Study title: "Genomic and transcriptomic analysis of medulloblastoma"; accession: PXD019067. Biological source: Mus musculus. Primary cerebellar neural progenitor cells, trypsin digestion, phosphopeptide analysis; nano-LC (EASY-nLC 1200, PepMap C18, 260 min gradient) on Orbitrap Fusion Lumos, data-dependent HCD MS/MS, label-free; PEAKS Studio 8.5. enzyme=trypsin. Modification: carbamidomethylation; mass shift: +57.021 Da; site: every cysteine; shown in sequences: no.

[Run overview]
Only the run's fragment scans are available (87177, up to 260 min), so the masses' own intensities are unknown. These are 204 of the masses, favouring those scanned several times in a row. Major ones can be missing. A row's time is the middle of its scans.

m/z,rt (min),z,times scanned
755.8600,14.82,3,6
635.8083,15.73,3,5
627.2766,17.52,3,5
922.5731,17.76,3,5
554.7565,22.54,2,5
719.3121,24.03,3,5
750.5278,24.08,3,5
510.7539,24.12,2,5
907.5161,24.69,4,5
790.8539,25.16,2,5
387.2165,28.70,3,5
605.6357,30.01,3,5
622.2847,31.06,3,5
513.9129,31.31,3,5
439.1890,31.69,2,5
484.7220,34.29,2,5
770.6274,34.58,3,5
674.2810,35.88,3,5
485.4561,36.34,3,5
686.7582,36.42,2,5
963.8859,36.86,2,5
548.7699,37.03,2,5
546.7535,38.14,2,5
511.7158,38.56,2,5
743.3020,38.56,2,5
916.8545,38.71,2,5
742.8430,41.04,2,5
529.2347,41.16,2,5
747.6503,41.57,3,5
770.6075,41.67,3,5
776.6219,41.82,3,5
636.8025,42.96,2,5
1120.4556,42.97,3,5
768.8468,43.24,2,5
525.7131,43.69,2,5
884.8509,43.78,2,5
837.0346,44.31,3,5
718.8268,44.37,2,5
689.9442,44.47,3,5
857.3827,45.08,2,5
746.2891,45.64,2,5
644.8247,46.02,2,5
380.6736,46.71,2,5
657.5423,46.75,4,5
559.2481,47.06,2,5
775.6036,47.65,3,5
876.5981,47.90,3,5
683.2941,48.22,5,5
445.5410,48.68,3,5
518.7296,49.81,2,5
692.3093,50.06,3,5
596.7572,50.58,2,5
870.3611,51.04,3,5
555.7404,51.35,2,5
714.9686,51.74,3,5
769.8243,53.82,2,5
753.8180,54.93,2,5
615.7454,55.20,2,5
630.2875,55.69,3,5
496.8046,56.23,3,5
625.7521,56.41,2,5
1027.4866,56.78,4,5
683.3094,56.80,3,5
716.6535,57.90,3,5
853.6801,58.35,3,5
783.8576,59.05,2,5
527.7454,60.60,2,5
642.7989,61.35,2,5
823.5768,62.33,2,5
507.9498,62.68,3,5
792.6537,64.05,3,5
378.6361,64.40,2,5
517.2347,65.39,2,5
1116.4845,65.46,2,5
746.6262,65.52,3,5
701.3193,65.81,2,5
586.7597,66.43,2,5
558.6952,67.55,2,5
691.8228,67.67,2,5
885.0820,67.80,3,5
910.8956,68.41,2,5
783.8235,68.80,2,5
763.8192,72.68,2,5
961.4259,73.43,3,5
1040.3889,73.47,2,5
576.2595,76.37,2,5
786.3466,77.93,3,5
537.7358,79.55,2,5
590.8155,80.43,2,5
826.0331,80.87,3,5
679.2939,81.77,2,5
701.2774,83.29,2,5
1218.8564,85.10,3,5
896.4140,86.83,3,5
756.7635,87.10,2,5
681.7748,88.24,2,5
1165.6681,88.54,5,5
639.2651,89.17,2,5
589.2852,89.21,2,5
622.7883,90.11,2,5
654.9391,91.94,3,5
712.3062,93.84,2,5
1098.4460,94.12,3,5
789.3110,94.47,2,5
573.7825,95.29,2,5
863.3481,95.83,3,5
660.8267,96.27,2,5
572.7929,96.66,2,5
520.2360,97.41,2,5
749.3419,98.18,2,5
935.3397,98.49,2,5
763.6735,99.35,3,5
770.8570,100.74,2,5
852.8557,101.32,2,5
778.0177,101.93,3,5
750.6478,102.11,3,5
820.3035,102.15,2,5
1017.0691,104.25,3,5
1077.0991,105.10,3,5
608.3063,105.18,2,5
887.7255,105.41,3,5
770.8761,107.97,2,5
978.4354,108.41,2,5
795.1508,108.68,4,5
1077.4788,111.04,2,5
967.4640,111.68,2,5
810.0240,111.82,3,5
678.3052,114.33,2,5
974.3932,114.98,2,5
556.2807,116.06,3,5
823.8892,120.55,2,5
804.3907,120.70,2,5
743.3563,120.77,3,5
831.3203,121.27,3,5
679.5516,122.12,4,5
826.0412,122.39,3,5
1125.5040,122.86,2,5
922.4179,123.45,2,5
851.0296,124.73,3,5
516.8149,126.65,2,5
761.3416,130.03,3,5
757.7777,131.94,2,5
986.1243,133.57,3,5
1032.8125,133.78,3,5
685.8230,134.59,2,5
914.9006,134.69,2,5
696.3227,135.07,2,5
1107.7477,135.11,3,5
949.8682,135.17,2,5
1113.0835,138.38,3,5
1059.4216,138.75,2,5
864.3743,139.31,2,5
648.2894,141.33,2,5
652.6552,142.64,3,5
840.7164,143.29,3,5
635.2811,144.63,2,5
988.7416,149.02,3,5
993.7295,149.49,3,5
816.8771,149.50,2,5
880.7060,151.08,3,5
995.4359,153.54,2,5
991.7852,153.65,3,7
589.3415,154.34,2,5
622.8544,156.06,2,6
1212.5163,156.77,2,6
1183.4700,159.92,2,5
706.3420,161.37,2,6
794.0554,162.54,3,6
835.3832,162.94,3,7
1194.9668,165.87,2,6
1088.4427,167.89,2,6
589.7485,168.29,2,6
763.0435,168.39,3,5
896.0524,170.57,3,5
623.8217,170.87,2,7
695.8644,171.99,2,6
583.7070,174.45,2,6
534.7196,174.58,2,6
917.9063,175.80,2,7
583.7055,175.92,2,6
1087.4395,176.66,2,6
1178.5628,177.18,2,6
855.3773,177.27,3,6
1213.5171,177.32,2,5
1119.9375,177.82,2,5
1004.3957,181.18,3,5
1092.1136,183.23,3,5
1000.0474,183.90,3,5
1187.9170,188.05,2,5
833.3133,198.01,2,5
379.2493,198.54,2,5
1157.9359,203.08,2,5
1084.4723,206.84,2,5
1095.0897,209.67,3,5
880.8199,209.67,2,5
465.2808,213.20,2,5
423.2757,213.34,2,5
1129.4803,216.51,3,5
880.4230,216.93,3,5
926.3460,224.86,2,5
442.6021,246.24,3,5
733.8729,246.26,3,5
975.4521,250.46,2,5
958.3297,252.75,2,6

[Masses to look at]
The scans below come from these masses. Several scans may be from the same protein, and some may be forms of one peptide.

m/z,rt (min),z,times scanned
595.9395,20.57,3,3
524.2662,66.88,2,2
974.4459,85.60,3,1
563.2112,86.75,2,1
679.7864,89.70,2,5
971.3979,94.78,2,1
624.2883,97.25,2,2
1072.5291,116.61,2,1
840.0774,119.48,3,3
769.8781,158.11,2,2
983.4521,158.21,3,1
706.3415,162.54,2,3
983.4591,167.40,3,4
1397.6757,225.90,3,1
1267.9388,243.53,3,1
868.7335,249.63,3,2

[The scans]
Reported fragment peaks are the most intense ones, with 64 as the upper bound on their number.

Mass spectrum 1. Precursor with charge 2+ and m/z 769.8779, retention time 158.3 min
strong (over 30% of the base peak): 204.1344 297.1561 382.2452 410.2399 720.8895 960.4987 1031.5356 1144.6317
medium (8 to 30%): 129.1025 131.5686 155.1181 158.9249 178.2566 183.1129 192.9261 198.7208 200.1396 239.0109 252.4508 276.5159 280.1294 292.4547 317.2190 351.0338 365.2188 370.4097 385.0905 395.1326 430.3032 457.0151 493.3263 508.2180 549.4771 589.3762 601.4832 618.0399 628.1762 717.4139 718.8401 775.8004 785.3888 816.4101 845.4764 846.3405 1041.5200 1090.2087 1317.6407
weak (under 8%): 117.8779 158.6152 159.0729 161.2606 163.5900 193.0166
Leading candidate: S(ph)LNIADQEGTLLGK - very high, 99%
Source protein: SURP and G-patch domain-containing protein 2 (Sugp2, Q8CH09)
Marked peaks: 129.10 -> y1-18, 183.11 -> b2-98, 204.13 -> y2, 297.16 -> b3-98, 317.22 -> y3, 395.13 -> b3, 410.24 -> b4-98, 430.30 -> y4, 508.22 -> b4, 717.41 -> y7, 720.89 -> p-98(2+), 845.48 -> y8, 960.50 -> y9, 1031.54 -> y10, 1144.63 -> y11

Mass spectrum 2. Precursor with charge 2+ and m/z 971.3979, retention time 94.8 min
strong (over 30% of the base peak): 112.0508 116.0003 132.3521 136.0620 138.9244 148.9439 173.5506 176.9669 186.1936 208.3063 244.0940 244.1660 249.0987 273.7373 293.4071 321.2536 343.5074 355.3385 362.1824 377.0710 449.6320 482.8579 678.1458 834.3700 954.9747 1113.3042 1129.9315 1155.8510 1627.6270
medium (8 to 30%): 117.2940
Leading candidate: (pyro)-QHLENDPGS(ph)NEDADIPK - low, 60% or other - low, 40%
Source protein: Thioredoxin-like protein 1 (Txnl1, Q8CDN6), if the peptide is right
Marked peaks: 244.17 -> y2, 249.10 -> b2, 362.18 -> b3

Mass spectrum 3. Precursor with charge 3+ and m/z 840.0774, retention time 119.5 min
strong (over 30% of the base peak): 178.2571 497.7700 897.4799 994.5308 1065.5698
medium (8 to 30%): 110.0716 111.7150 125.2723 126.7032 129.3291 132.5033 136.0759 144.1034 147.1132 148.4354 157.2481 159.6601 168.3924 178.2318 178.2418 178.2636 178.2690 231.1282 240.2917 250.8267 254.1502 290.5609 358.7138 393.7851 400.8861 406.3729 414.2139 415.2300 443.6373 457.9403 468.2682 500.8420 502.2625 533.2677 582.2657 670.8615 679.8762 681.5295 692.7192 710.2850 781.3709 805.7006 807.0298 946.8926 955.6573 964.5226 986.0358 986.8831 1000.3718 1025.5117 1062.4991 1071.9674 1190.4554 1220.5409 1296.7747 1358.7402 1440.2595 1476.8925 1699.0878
Leading candidate: LSAVS(ph)SRPTT(ph)PPVAPPQAVSGPNK - very low, 30% or LSAVSS(ph)RPTT(ph)PPVAPPQAVSGPNK - very low, 20% or LSAVS(ph)S(ph)RPTTPPVAPPQAVSGPNK - very low, 10% or LSAVS(ph)SRPT(ph)TPPVAPPQAVSGPNK - very low, 10% or other - very low, 30%
Source protein: Transcription initiation factor TFIID subunit 9B (Taf9b, Q6NZA9), if the peptide is right
Marked peaks, assuming the first: 147.11 -> y1, 254.15 -> b3-18, 415.23 -> y4, 497.77 -> y10(2+), 502.26 -> y5, 679.88 -> y14(2+), 897.48 -> y9, 994.53 -> y10, 1025.51 -> y20-98(2+), 1062.50 -> b10-98, 1065.57 -> y11, 1358.74 -> y14

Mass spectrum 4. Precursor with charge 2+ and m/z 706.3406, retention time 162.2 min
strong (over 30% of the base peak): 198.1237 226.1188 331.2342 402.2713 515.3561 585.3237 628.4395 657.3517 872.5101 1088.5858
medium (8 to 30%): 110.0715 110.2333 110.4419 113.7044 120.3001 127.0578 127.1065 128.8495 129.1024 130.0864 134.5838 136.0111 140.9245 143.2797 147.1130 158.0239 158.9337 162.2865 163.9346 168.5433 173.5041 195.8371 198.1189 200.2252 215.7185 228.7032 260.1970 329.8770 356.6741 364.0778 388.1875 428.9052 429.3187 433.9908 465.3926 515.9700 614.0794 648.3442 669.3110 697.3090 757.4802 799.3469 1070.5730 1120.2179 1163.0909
Leading candidate: GS(ph)VSEDELIAAIK - low, 55% or GSVS(ph)EDELIAAIK - low, 45%
Source protein: Reticulon-1 (Rtn1, Q8K0T0)
Marked peaks, assuming the first: 129.10 -> y1-18, 130.09 -> y1-17, 147.11 -> y1, 226.12 -> b3-98, 260.20 -> y2, 331.23 -> y3, 402.27 -> y4, 515.36 -> y5, 585.32 -> y11-18(2+), 628.44 -> y6, 657.35 -> p-98(2+), 669.31 -> y12-17(2+), 757.48 -> y7, 799.35 -> b8-98, 872.51 -> y8, 1070.57 -> y10-18, 1088.59 -> y10

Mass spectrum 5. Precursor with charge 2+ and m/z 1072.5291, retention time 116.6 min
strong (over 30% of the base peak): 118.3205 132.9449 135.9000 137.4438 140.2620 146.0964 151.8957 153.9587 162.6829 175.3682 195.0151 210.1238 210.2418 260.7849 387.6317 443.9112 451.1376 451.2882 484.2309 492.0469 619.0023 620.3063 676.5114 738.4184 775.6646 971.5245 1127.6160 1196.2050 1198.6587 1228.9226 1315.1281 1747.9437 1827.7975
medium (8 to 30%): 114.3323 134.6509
Leading candidate: AS(ph)PAGTAGGPVAGVATAGTGPVAAR - very low, 35% or ASPAGT(ph)AGGPVAGVATAGTGPVAAR - very low, 25% or other - low, 40%
Source protein: Transcription initiation factor TFIID subunit 10 (Taf10, Q8K0H5), if the peptide is right
Marked peaks, assuming the first: 971.52 -> y11, 1127.62 -> y13, 1198.66 -> y14

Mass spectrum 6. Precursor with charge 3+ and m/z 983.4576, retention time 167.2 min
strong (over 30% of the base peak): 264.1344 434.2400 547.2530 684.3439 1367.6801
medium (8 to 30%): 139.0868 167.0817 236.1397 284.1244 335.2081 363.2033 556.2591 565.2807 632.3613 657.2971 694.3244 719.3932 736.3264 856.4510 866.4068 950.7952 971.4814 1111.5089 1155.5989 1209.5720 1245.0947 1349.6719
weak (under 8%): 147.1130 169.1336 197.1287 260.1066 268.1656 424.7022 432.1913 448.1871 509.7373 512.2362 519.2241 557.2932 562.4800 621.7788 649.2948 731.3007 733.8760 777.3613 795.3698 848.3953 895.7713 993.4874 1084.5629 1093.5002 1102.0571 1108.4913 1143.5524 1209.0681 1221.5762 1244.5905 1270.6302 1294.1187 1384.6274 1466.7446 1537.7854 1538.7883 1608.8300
Leading candidate: S(ph)PPVAMETASTGMAAVPDALDHSPSSTLK - very high, 99%
Source protein: Reticulon-1 (Rtn1, Q8K0T0)
Marked peaks: 147.11 -> y1, 167.08 -> b2-98, 169.13 -> int(PV-28), 197.13 -> int(PV), 260.11 -> int(GMA), 264.13 -> b3-98, 268.17 -> int(PVA), 284.12 -> int(PDA), 363.20 -> b4-98, 434.24 -> b5-98, 512.24 -> int(PDALD), 565.28 -> b6-98, 632.36 -> y6, 649.29 -> int(PDALDH), 684.34 -> y13(2+), 694.32 -> b7-98, 719.39 -> y7, 733.88 -> y14(2+), 795.37 -> b8-98, 856.45 -> y8, 866.41 -> b9-98, 950.80 -> p-98(3+), 971.48 -> y9, 1084.56 -> y10, 1111.51 -> b12-98, 1143.55 -> y23(2+), 1155.60 -> y11, 1209.07 -> y24(2+), 1209.57 -> y24(2+) isotope, 1244.59 -> y25(2+), 1245.09 -> y25(2+) isotope, 1270.63 -> y12, 1294.12 -> y26(2+), 1349.67 -> y13-18, 1367.68 -> y13, 1384.63 -> b15-98, 1466.74 -> y14, 1537.79 -> y15, 1538.79 -> y15 isotope, 1608.83 -> y16

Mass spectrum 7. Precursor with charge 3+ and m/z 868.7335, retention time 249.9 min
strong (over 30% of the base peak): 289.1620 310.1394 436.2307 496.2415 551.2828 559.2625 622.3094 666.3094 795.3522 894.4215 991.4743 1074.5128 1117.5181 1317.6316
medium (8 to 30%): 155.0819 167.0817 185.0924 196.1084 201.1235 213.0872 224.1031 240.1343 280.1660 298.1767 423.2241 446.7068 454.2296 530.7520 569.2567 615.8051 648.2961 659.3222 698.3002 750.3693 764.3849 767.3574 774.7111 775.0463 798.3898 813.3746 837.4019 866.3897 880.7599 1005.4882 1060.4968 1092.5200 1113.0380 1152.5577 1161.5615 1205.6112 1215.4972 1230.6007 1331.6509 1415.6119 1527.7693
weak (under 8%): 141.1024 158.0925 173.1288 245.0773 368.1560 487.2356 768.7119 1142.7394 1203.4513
Leading candidate: (ac)-AAPPDLQDEPLSLGS(ph)PGSQWFGGR - very high, 99%
Source protein: Reticulon-1 (Rtn1, Q8K0T0)
Marked peaks: 155.08 -> int(PG), 158.09 -> y1-17, 167.08 -> b2-18, 173.13 -> int(LS-28), 185.09 -> b2, 201.12 -> int(LS), 213.09 -> int(PD), 245.08 -> int(DE), 280.17 -> int(PLS-18), 289.16 -> y3, 298.18 -> int(PLS), 310.14 -> int(PPD), 423.22 -> int(PPDL), 436.23 -> y4, 454.23 -> int(PDLQ), 487.24 -> y9-18(2+), 496.24 -> y9(2+), 530.75 -> y10-98(2+), 551.28 -> int(PPDLQ), 559.26 -> y11-98(2+), 569.26 -> int(PDLQD), 615.81 -> y12-98(2+), 622.31 -> y5, 659.32 -> y13-98(2+), 666.31 -> int(PPDLQD), 698.30 -> int(PDLQDE), 750.37 -> y6, 764.38 -> y15-98(2+), 813.37 -> y15(2+), 837.40 -> y7, 894.42 -> y8, 991.47 -> y9, 1060.50 -> y10-98, 1113.04 -> y21-98(2+), 1117.52 -> y11-98, 1161.56 -> y22-98(2+), 1215.50 -> y11, 1230.60 -> y12-98, 1317.63 -> y13-98, 1415.61 -> y13, 1527.77 -> y15-98

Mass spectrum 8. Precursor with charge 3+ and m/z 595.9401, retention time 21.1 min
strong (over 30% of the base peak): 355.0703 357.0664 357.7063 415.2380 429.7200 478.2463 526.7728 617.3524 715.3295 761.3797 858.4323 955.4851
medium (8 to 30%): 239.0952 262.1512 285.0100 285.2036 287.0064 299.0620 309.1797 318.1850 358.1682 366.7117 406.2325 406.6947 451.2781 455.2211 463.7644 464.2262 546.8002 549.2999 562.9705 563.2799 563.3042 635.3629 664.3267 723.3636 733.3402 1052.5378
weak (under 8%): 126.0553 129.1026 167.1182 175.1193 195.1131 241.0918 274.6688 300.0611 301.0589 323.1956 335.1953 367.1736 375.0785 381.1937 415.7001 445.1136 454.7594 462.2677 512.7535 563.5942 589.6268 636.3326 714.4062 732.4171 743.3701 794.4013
Leading candidate: unidentified

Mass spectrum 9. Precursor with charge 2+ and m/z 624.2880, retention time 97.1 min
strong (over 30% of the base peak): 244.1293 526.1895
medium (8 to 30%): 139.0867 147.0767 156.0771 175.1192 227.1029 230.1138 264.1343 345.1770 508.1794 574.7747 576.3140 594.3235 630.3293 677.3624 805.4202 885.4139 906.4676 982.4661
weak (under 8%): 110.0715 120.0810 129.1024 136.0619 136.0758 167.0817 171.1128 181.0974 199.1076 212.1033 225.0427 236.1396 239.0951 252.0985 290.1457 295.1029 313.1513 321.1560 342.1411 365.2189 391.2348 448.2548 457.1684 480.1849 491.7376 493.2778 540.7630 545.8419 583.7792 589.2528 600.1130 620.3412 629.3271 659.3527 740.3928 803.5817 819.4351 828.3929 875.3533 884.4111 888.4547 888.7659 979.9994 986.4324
Leading candidate: TQT(ph)PPLGQTPQ - very high, 99%
Source protein: Eukaryotic translation initiation factor 4 gamma 2 (Eif4g2, Q62448)
Marked peaks: 147.08 -> y1, 212.10 -> b2-18, 227.10 -> y2-17, 230.11 -> b2, 244.13 -> y2, 313.15 -> b3-98, 345.18 -> y3, 365.22 -> int(PPLG), 480.18 -> a4, 493.28 -> int(PPLGQ), 508.18 -> b4, 594.32 -> int(PPLGQT), 620.34 -> b6-98, 677.36 -> b7-98, 740.39 -> y7, 805.42 -> b8-98, 819.44 -> y8-18, 906.47 -> b9-98, 986.43 -> b9-18

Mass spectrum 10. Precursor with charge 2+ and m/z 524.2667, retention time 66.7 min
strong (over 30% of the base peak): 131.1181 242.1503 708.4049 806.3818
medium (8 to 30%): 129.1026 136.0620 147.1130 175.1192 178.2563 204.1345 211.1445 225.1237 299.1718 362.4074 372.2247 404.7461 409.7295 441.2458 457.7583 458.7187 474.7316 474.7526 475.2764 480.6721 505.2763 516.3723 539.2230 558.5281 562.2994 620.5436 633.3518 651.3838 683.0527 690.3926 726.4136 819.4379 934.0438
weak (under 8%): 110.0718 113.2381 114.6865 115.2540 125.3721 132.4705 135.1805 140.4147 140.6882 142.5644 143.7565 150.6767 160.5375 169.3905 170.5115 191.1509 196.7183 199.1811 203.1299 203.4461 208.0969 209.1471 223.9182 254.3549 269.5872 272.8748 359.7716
Leading candidate: LQGPLS(ph)PAGK - high, 95%
Source protein: Iroquois-class homeodomain protein IRX-5 (Irx5, Q9JKQ4)
Marked peaks: 129.10 -> y1-18, 147.11 -> y1, 204.13 -> y2, 211.14 -> int(PL), 225.12 -> b2-17, 242.15 -> b2, 299.17 -> b3, 372.22 -> y4, 441.25 -> y5-98, 458.72 -> y9-18(2+), 475.28 -> p-98(2+), 539.22 -> y5, 651.38 -> y7-98, 708.40 -> y8-98, 806.38 -> y8

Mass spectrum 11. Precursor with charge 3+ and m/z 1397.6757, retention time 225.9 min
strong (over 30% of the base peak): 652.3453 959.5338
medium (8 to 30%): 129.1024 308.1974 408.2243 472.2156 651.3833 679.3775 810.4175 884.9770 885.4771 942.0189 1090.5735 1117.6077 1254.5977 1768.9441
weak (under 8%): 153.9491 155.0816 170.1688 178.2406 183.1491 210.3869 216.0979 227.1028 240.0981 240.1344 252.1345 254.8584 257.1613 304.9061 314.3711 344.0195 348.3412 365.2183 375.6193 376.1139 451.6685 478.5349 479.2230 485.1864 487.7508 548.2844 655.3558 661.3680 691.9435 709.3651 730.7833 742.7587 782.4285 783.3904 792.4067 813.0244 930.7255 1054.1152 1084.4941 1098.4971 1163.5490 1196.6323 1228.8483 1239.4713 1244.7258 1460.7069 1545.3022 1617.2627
Leading candidate: SQQQKPEEEAVSSSQS(ph)PTATEIPGPLGSGLMPPLPFFNK - very low, 30% or SQQQKPEEEAVS(ph)SSQSPTATEIPGPLGSGLMPPLPFFNK - very low, 10% or SQQQKPEEEAVSS(ph)SQSPTATEIPGPLGSGLMPPLPFFNK - very low, 5% or SQQQKPEEEAVSSS(ph)QSPTATEIPGPLGSGLMPPLPFFNK - very low, 5% or other - low, 50%
Source protein: Reticulon-1 (Rtn1, Q8K0T0), if the peptide is right
Marked peaks, assuming the first: 129.10 -> y1-18, 216.10 -> b2, 252.13 -> int(PGP), 308.20 -> int(PPL), 365.22 -> int(IPGP), 408.22 -> y3, 472.22 -> b4, 485.19 -> int(PEEE), 652.35 -> y5, 884.98 -> y17(2+), 885.48 -> y17(2+) isotope, 959.53 -> y8, 1084.49 -> b9, 1090.57 -> y9, 1254.60 -> b11, 1460.71 -> y28-17(2+), 1768.94 -> y17

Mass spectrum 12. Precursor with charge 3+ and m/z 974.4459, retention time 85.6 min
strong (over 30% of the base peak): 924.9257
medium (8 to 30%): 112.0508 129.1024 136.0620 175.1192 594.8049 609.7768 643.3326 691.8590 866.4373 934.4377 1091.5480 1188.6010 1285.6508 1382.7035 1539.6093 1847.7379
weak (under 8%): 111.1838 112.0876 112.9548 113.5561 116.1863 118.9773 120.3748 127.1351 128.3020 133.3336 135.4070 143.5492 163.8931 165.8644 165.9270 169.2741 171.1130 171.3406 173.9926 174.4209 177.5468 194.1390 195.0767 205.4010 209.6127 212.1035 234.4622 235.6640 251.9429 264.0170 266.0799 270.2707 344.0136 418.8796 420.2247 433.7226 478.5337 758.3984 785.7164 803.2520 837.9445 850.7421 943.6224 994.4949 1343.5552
Leading candidate: TQS(ph)PEHSSPGPGPEAPPPPQPPAPEAER - very low, 30% or T(ph)QSPEHSSPGPGPEAPPPPQPPAPEAER - very low, 30% or TQSPEHSS(ph)PGPGPEAPPPPQPPAPEAER - very low, 25% or TQSPEHS(ph)SPGPGPEAPPPPQPPAPEAER - very low, 10%
Source protein: Kelch-like protein 17 (Klhl17, Q6TDP3)
Marked peaks, assuming the first: 112.09 -> imm(R-17), 175.12 -> y1, 212.10 -> b2-18, 420.22 -> int(PPPQ), 433.72 -> y8(2+), 594.80 -> y11(2+), 643.33 -> y12(2+), 691.86 -> y13(2+), 866.44 -> y8, 994.49 -> y9, 1091.55 -> y10, 1188.60 -> y11, 1285.65 -> y12, 1382.70 -> y13, 1539.61 -> b15

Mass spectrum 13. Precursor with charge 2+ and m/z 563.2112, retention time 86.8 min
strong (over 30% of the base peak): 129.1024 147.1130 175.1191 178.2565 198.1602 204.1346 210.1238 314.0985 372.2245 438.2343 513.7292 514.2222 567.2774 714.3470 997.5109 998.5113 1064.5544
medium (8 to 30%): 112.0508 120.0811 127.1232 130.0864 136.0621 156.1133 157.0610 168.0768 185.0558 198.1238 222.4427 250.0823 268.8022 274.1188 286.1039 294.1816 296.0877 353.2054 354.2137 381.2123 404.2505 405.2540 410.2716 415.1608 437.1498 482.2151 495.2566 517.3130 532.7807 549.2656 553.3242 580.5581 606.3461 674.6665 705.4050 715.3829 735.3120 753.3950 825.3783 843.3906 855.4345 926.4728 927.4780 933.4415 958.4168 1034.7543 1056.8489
Leading candidate: S(ph)DEFEGSFK - very high, 99%
Source protein: Bcl2-associated agonist of cell death (Bad, Q61337)
Marked peaks: 120.08 -> imm(F), 129.10 -> y1-18, 130.09 -> y1-17, 147.11 -> y1, 185.06 -> b2-98, 294.18 -> y2, 314.10 -> b3-98, 381.21 -> y3, 438.23 -> y4, 514.22 -> p-98(2+), 549.27 -> y5-18, 567.28 -> y5, 714.35 -> y6, 825.38 -> y7-18, 843.39 -> y7, 958.42 -> y8

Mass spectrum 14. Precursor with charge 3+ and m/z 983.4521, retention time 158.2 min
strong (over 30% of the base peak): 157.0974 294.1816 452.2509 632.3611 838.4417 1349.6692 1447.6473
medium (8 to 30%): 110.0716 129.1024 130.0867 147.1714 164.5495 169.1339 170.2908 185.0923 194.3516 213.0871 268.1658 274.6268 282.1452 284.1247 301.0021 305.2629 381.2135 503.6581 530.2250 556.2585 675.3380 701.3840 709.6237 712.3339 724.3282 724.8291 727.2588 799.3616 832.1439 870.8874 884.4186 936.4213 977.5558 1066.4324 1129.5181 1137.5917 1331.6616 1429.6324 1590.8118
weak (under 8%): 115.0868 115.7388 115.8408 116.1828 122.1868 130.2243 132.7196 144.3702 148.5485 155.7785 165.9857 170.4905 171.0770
Leading candidate: SPPVAMETASTGMAAVPDALDHS(ph)PSSTLK - high, 85% or other - very low, 15%
Source protein: Reticulon-1 (Rtn1, Q8K0T0)
Marked peaks: 110.07 -> imm(H), 129.10 -> y1-18, 130.09 -> y1-17, 157.10 -> a2, 185.09 -> b2, 213.09 -> int(PD), 268.17 -> int(PVA), 282.15 -> b3, 284.12 -> int(PDA), 294.18 -> int(PPV), 381.21 -> b4, 452.25 -> b5, 632.36 -> y6, 675.34 -> y13-98(2+), 701.38 -> y7-98, 712.33 -> b7, 724.33 -> y13(2+), 724.83 -> y13(2+) isotope, 799.36 -> y7, 838.44 -> y8-98, 884.42 -> b9, 936.42 -> y8, 1129.52 -> b12, 1137.59 -> y11-98, 1349.67 -> y13-98, 1429.63 -> y13-18, 1447.65 -> y13, 1590.81 -> y16-98

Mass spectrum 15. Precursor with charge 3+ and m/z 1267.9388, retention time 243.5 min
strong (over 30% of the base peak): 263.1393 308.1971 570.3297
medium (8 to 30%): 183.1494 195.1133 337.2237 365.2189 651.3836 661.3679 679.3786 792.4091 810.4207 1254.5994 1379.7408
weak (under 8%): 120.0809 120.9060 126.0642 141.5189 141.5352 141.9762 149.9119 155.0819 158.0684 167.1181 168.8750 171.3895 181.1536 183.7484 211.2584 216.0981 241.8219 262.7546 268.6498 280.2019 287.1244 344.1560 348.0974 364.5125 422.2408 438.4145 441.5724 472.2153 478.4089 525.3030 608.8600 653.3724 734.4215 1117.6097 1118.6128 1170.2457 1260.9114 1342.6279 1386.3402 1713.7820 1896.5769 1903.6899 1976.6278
Leading candidate: SQQQKPEEEAVSSSQS(ph)PTATEIPGPLGSGLMPPLPF - very low, 35% or SQQQKPEEEAVSSS(ph)QSPTATEIPGPLGSGLMPPLPF - very low, 5% or SQQQKPEEEAVSS(ph)SQSPTATEIPGPLGSGLMPPLPF - very low, 5% or other - low, 55%
Source protein: Reticulon-1 (Rtn1, Q8K0T0), if the peptide is right
Marked peaks, assuming the first: 120.08 -> imm(F), 155.08 -> int(PG), 167.12 -> int(PP-28), 195.11 -> int(PP), 216.10 -> b2, 263.14 -> y2, 308.20 -> int(PPL), 344.16 -> b3, 365.22 -> int(IPGP), 422.24 -> int(PGPLG), 472.22 -> b4, 525.30 -> int(PLGSGL), 570.33 -> y5, 1254.60 -> b11, 1379.74 -> y14, 1713.78 -> b33(2+)

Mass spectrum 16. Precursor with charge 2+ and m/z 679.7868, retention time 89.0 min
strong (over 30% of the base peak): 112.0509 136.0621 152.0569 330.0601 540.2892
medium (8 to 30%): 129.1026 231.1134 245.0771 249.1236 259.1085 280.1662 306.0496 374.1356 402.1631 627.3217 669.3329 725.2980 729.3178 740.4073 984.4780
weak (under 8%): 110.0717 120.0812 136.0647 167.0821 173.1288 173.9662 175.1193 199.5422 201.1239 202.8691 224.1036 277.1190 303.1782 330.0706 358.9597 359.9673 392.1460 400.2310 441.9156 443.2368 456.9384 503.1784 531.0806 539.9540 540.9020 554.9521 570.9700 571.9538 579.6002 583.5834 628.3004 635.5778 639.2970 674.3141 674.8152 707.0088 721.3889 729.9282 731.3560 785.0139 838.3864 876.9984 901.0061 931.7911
Leading candidate: EFDELSPS(ph)AQR - high, 90% or EFDELS(ph)PSAQR - very low, 5%
Source protein: Sarcoplasmic/endoplasmic reticulum calcium ATPase 2 (Atp2a2, O55143)
Marked peaks, assuming the first: 120.08 -> imm(F), 175.12 -> y1, 249.12 -> a2, 259.11 -> b2-18, 277.12 -> b2, 303.18 -> y2, 374.14 -> b3-18, 392.15 -> b3, 443.24 -> y4-98, 503.18 -> b4-18, 540.29 -> y5-98, 627.32 -> y6-98, 725.30 -> y6, 740.41 -> y7-98, 838.39 -> y7, 984.48 -> y9-98

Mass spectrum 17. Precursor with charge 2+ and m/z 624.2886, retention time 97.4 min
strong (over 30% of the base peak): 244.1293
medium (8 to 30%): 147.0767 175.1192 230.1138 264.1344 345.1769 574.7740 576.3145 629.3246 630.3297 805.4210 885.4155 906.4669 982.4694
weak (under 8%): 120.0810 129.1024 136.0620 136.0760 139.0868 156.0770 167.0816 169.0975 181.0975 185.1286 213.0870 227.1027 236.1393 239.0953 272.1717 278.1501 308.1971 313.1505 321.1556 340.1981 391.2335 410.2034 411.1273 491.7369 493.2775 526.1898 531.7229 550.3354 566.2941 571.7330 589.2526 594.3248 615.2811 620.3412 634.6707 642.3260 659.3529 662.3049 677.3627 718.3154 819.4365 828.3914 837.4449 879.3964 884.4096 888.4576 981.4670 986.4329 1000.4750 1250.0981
Same precursor as scan 9 and at about the same time. The peaks in common include that scan's b2, y1, y2 and y3.
Leading candidate: TQT(ph)PPLGQTPQ - very high, 99%
Source protein: Eukaryotic translation initiation factor 4 gamma 2 (Eif4g2, Q62448)
Marked peaks: 147.08 -> y1, 213.09 -> b2-17, 227.10 -> y2-17, 230.11 -> b2, 244.13 -> y2, 308.20 -> int(PPL), 313.15 -> b3-98, 345.18 -> y3, 410.20 -> b4-98, 411.13 -> b3, 493.28 -> int(PPLGQ), 594.32 -> int(PPLGQT), 615.28 -> p-18(2+), 620.34 -> b6-98, 677.36 -> b7-98, 718.32 -> b6, 805.42 -> b8-98, 819.44 -> y8-18, 837.44 -> y8, 906.47 -> b9-98, 986.43 -> b9-18

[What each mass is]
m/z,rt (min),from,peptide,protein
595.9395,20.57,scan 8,unlabelled,-
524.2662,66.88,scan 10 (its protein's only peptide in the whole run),LQGPLS(ph)PAGK,Irx5 (rests on one peptide)
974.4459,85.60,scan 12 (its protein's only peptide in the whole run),TQS(ph)PEHSSPGPGPEAPPPPQPPAPEAER (site uncertain),Klhl17 (rests on one peptide)
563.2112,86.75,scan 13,S(ph)DEFEGSFK,Bad
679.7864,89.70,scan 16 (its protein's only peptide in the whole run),EFDELSPS(ph)AQR (site uncertain),Atp2a2 (rests on one peptide)
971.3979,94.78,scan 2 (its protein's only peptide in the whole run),(pyro)-QHLENDPGS(ph)NEDADIPK (uncertain),"Txnl1, if the peptide is right (rests on one peptide)"
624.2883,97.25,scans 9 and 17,TQT(ph)PPLGQTPQ,Eif4g2
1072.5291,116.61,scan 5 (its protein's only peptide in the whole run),AS(ph)PAGTAGGPVAGVATAGTGPVAAR (only a guess),"Taf10, if the peptide is right (rests on one peptide)"
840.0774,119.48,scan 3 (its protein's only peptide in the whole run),LSAVS(ph)SRPTT(ph)PPVAPPQAVSGPNK (only a guess),"Taf9b, if the peptide is right (rests on one peptide)"
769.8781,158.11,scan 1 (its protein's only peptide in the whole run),S(ph)LNIADQEGTLLGK,Sugp2 (rests on one peptide)
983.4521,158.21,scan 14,SPPVAMETASTGMAAVPDALDHS(ph)PSSTLK,Rtn1
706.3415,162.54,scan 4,GS(ph)VSEDELIAAIK (site uncertain),Rtn1
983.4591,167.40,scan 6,S(ph)PPVAMETASTGMAAVPDALDHSPSSTLK,Rtn1
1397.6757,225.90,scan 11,SQQQKPEEEAVSSSQS(ph)PTATEIPGPLGSGLMPPLPFFNK (only a guess),"Rtn1, if the peptide is right"
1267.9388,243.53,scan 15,SQQQKPEEEAVSSSQS(ph)PTATEIPGPLGSGLMPPLPF (only a guess),"Rtn1, if the peptide is right"
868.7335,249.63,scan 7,(ac)-AAPPDLQDEPLSLGS(ph)PGSQWFGGR,Rtn1

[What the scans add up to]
- Scans 4, 6, 7 and 14: 3 peptides of Reticulon-1 (Rtn1, Q8K0T0). These scans cover residues 2-25, 70-98 and 349-361 of its 780 residues. Scans 11 and 15 may belong here too.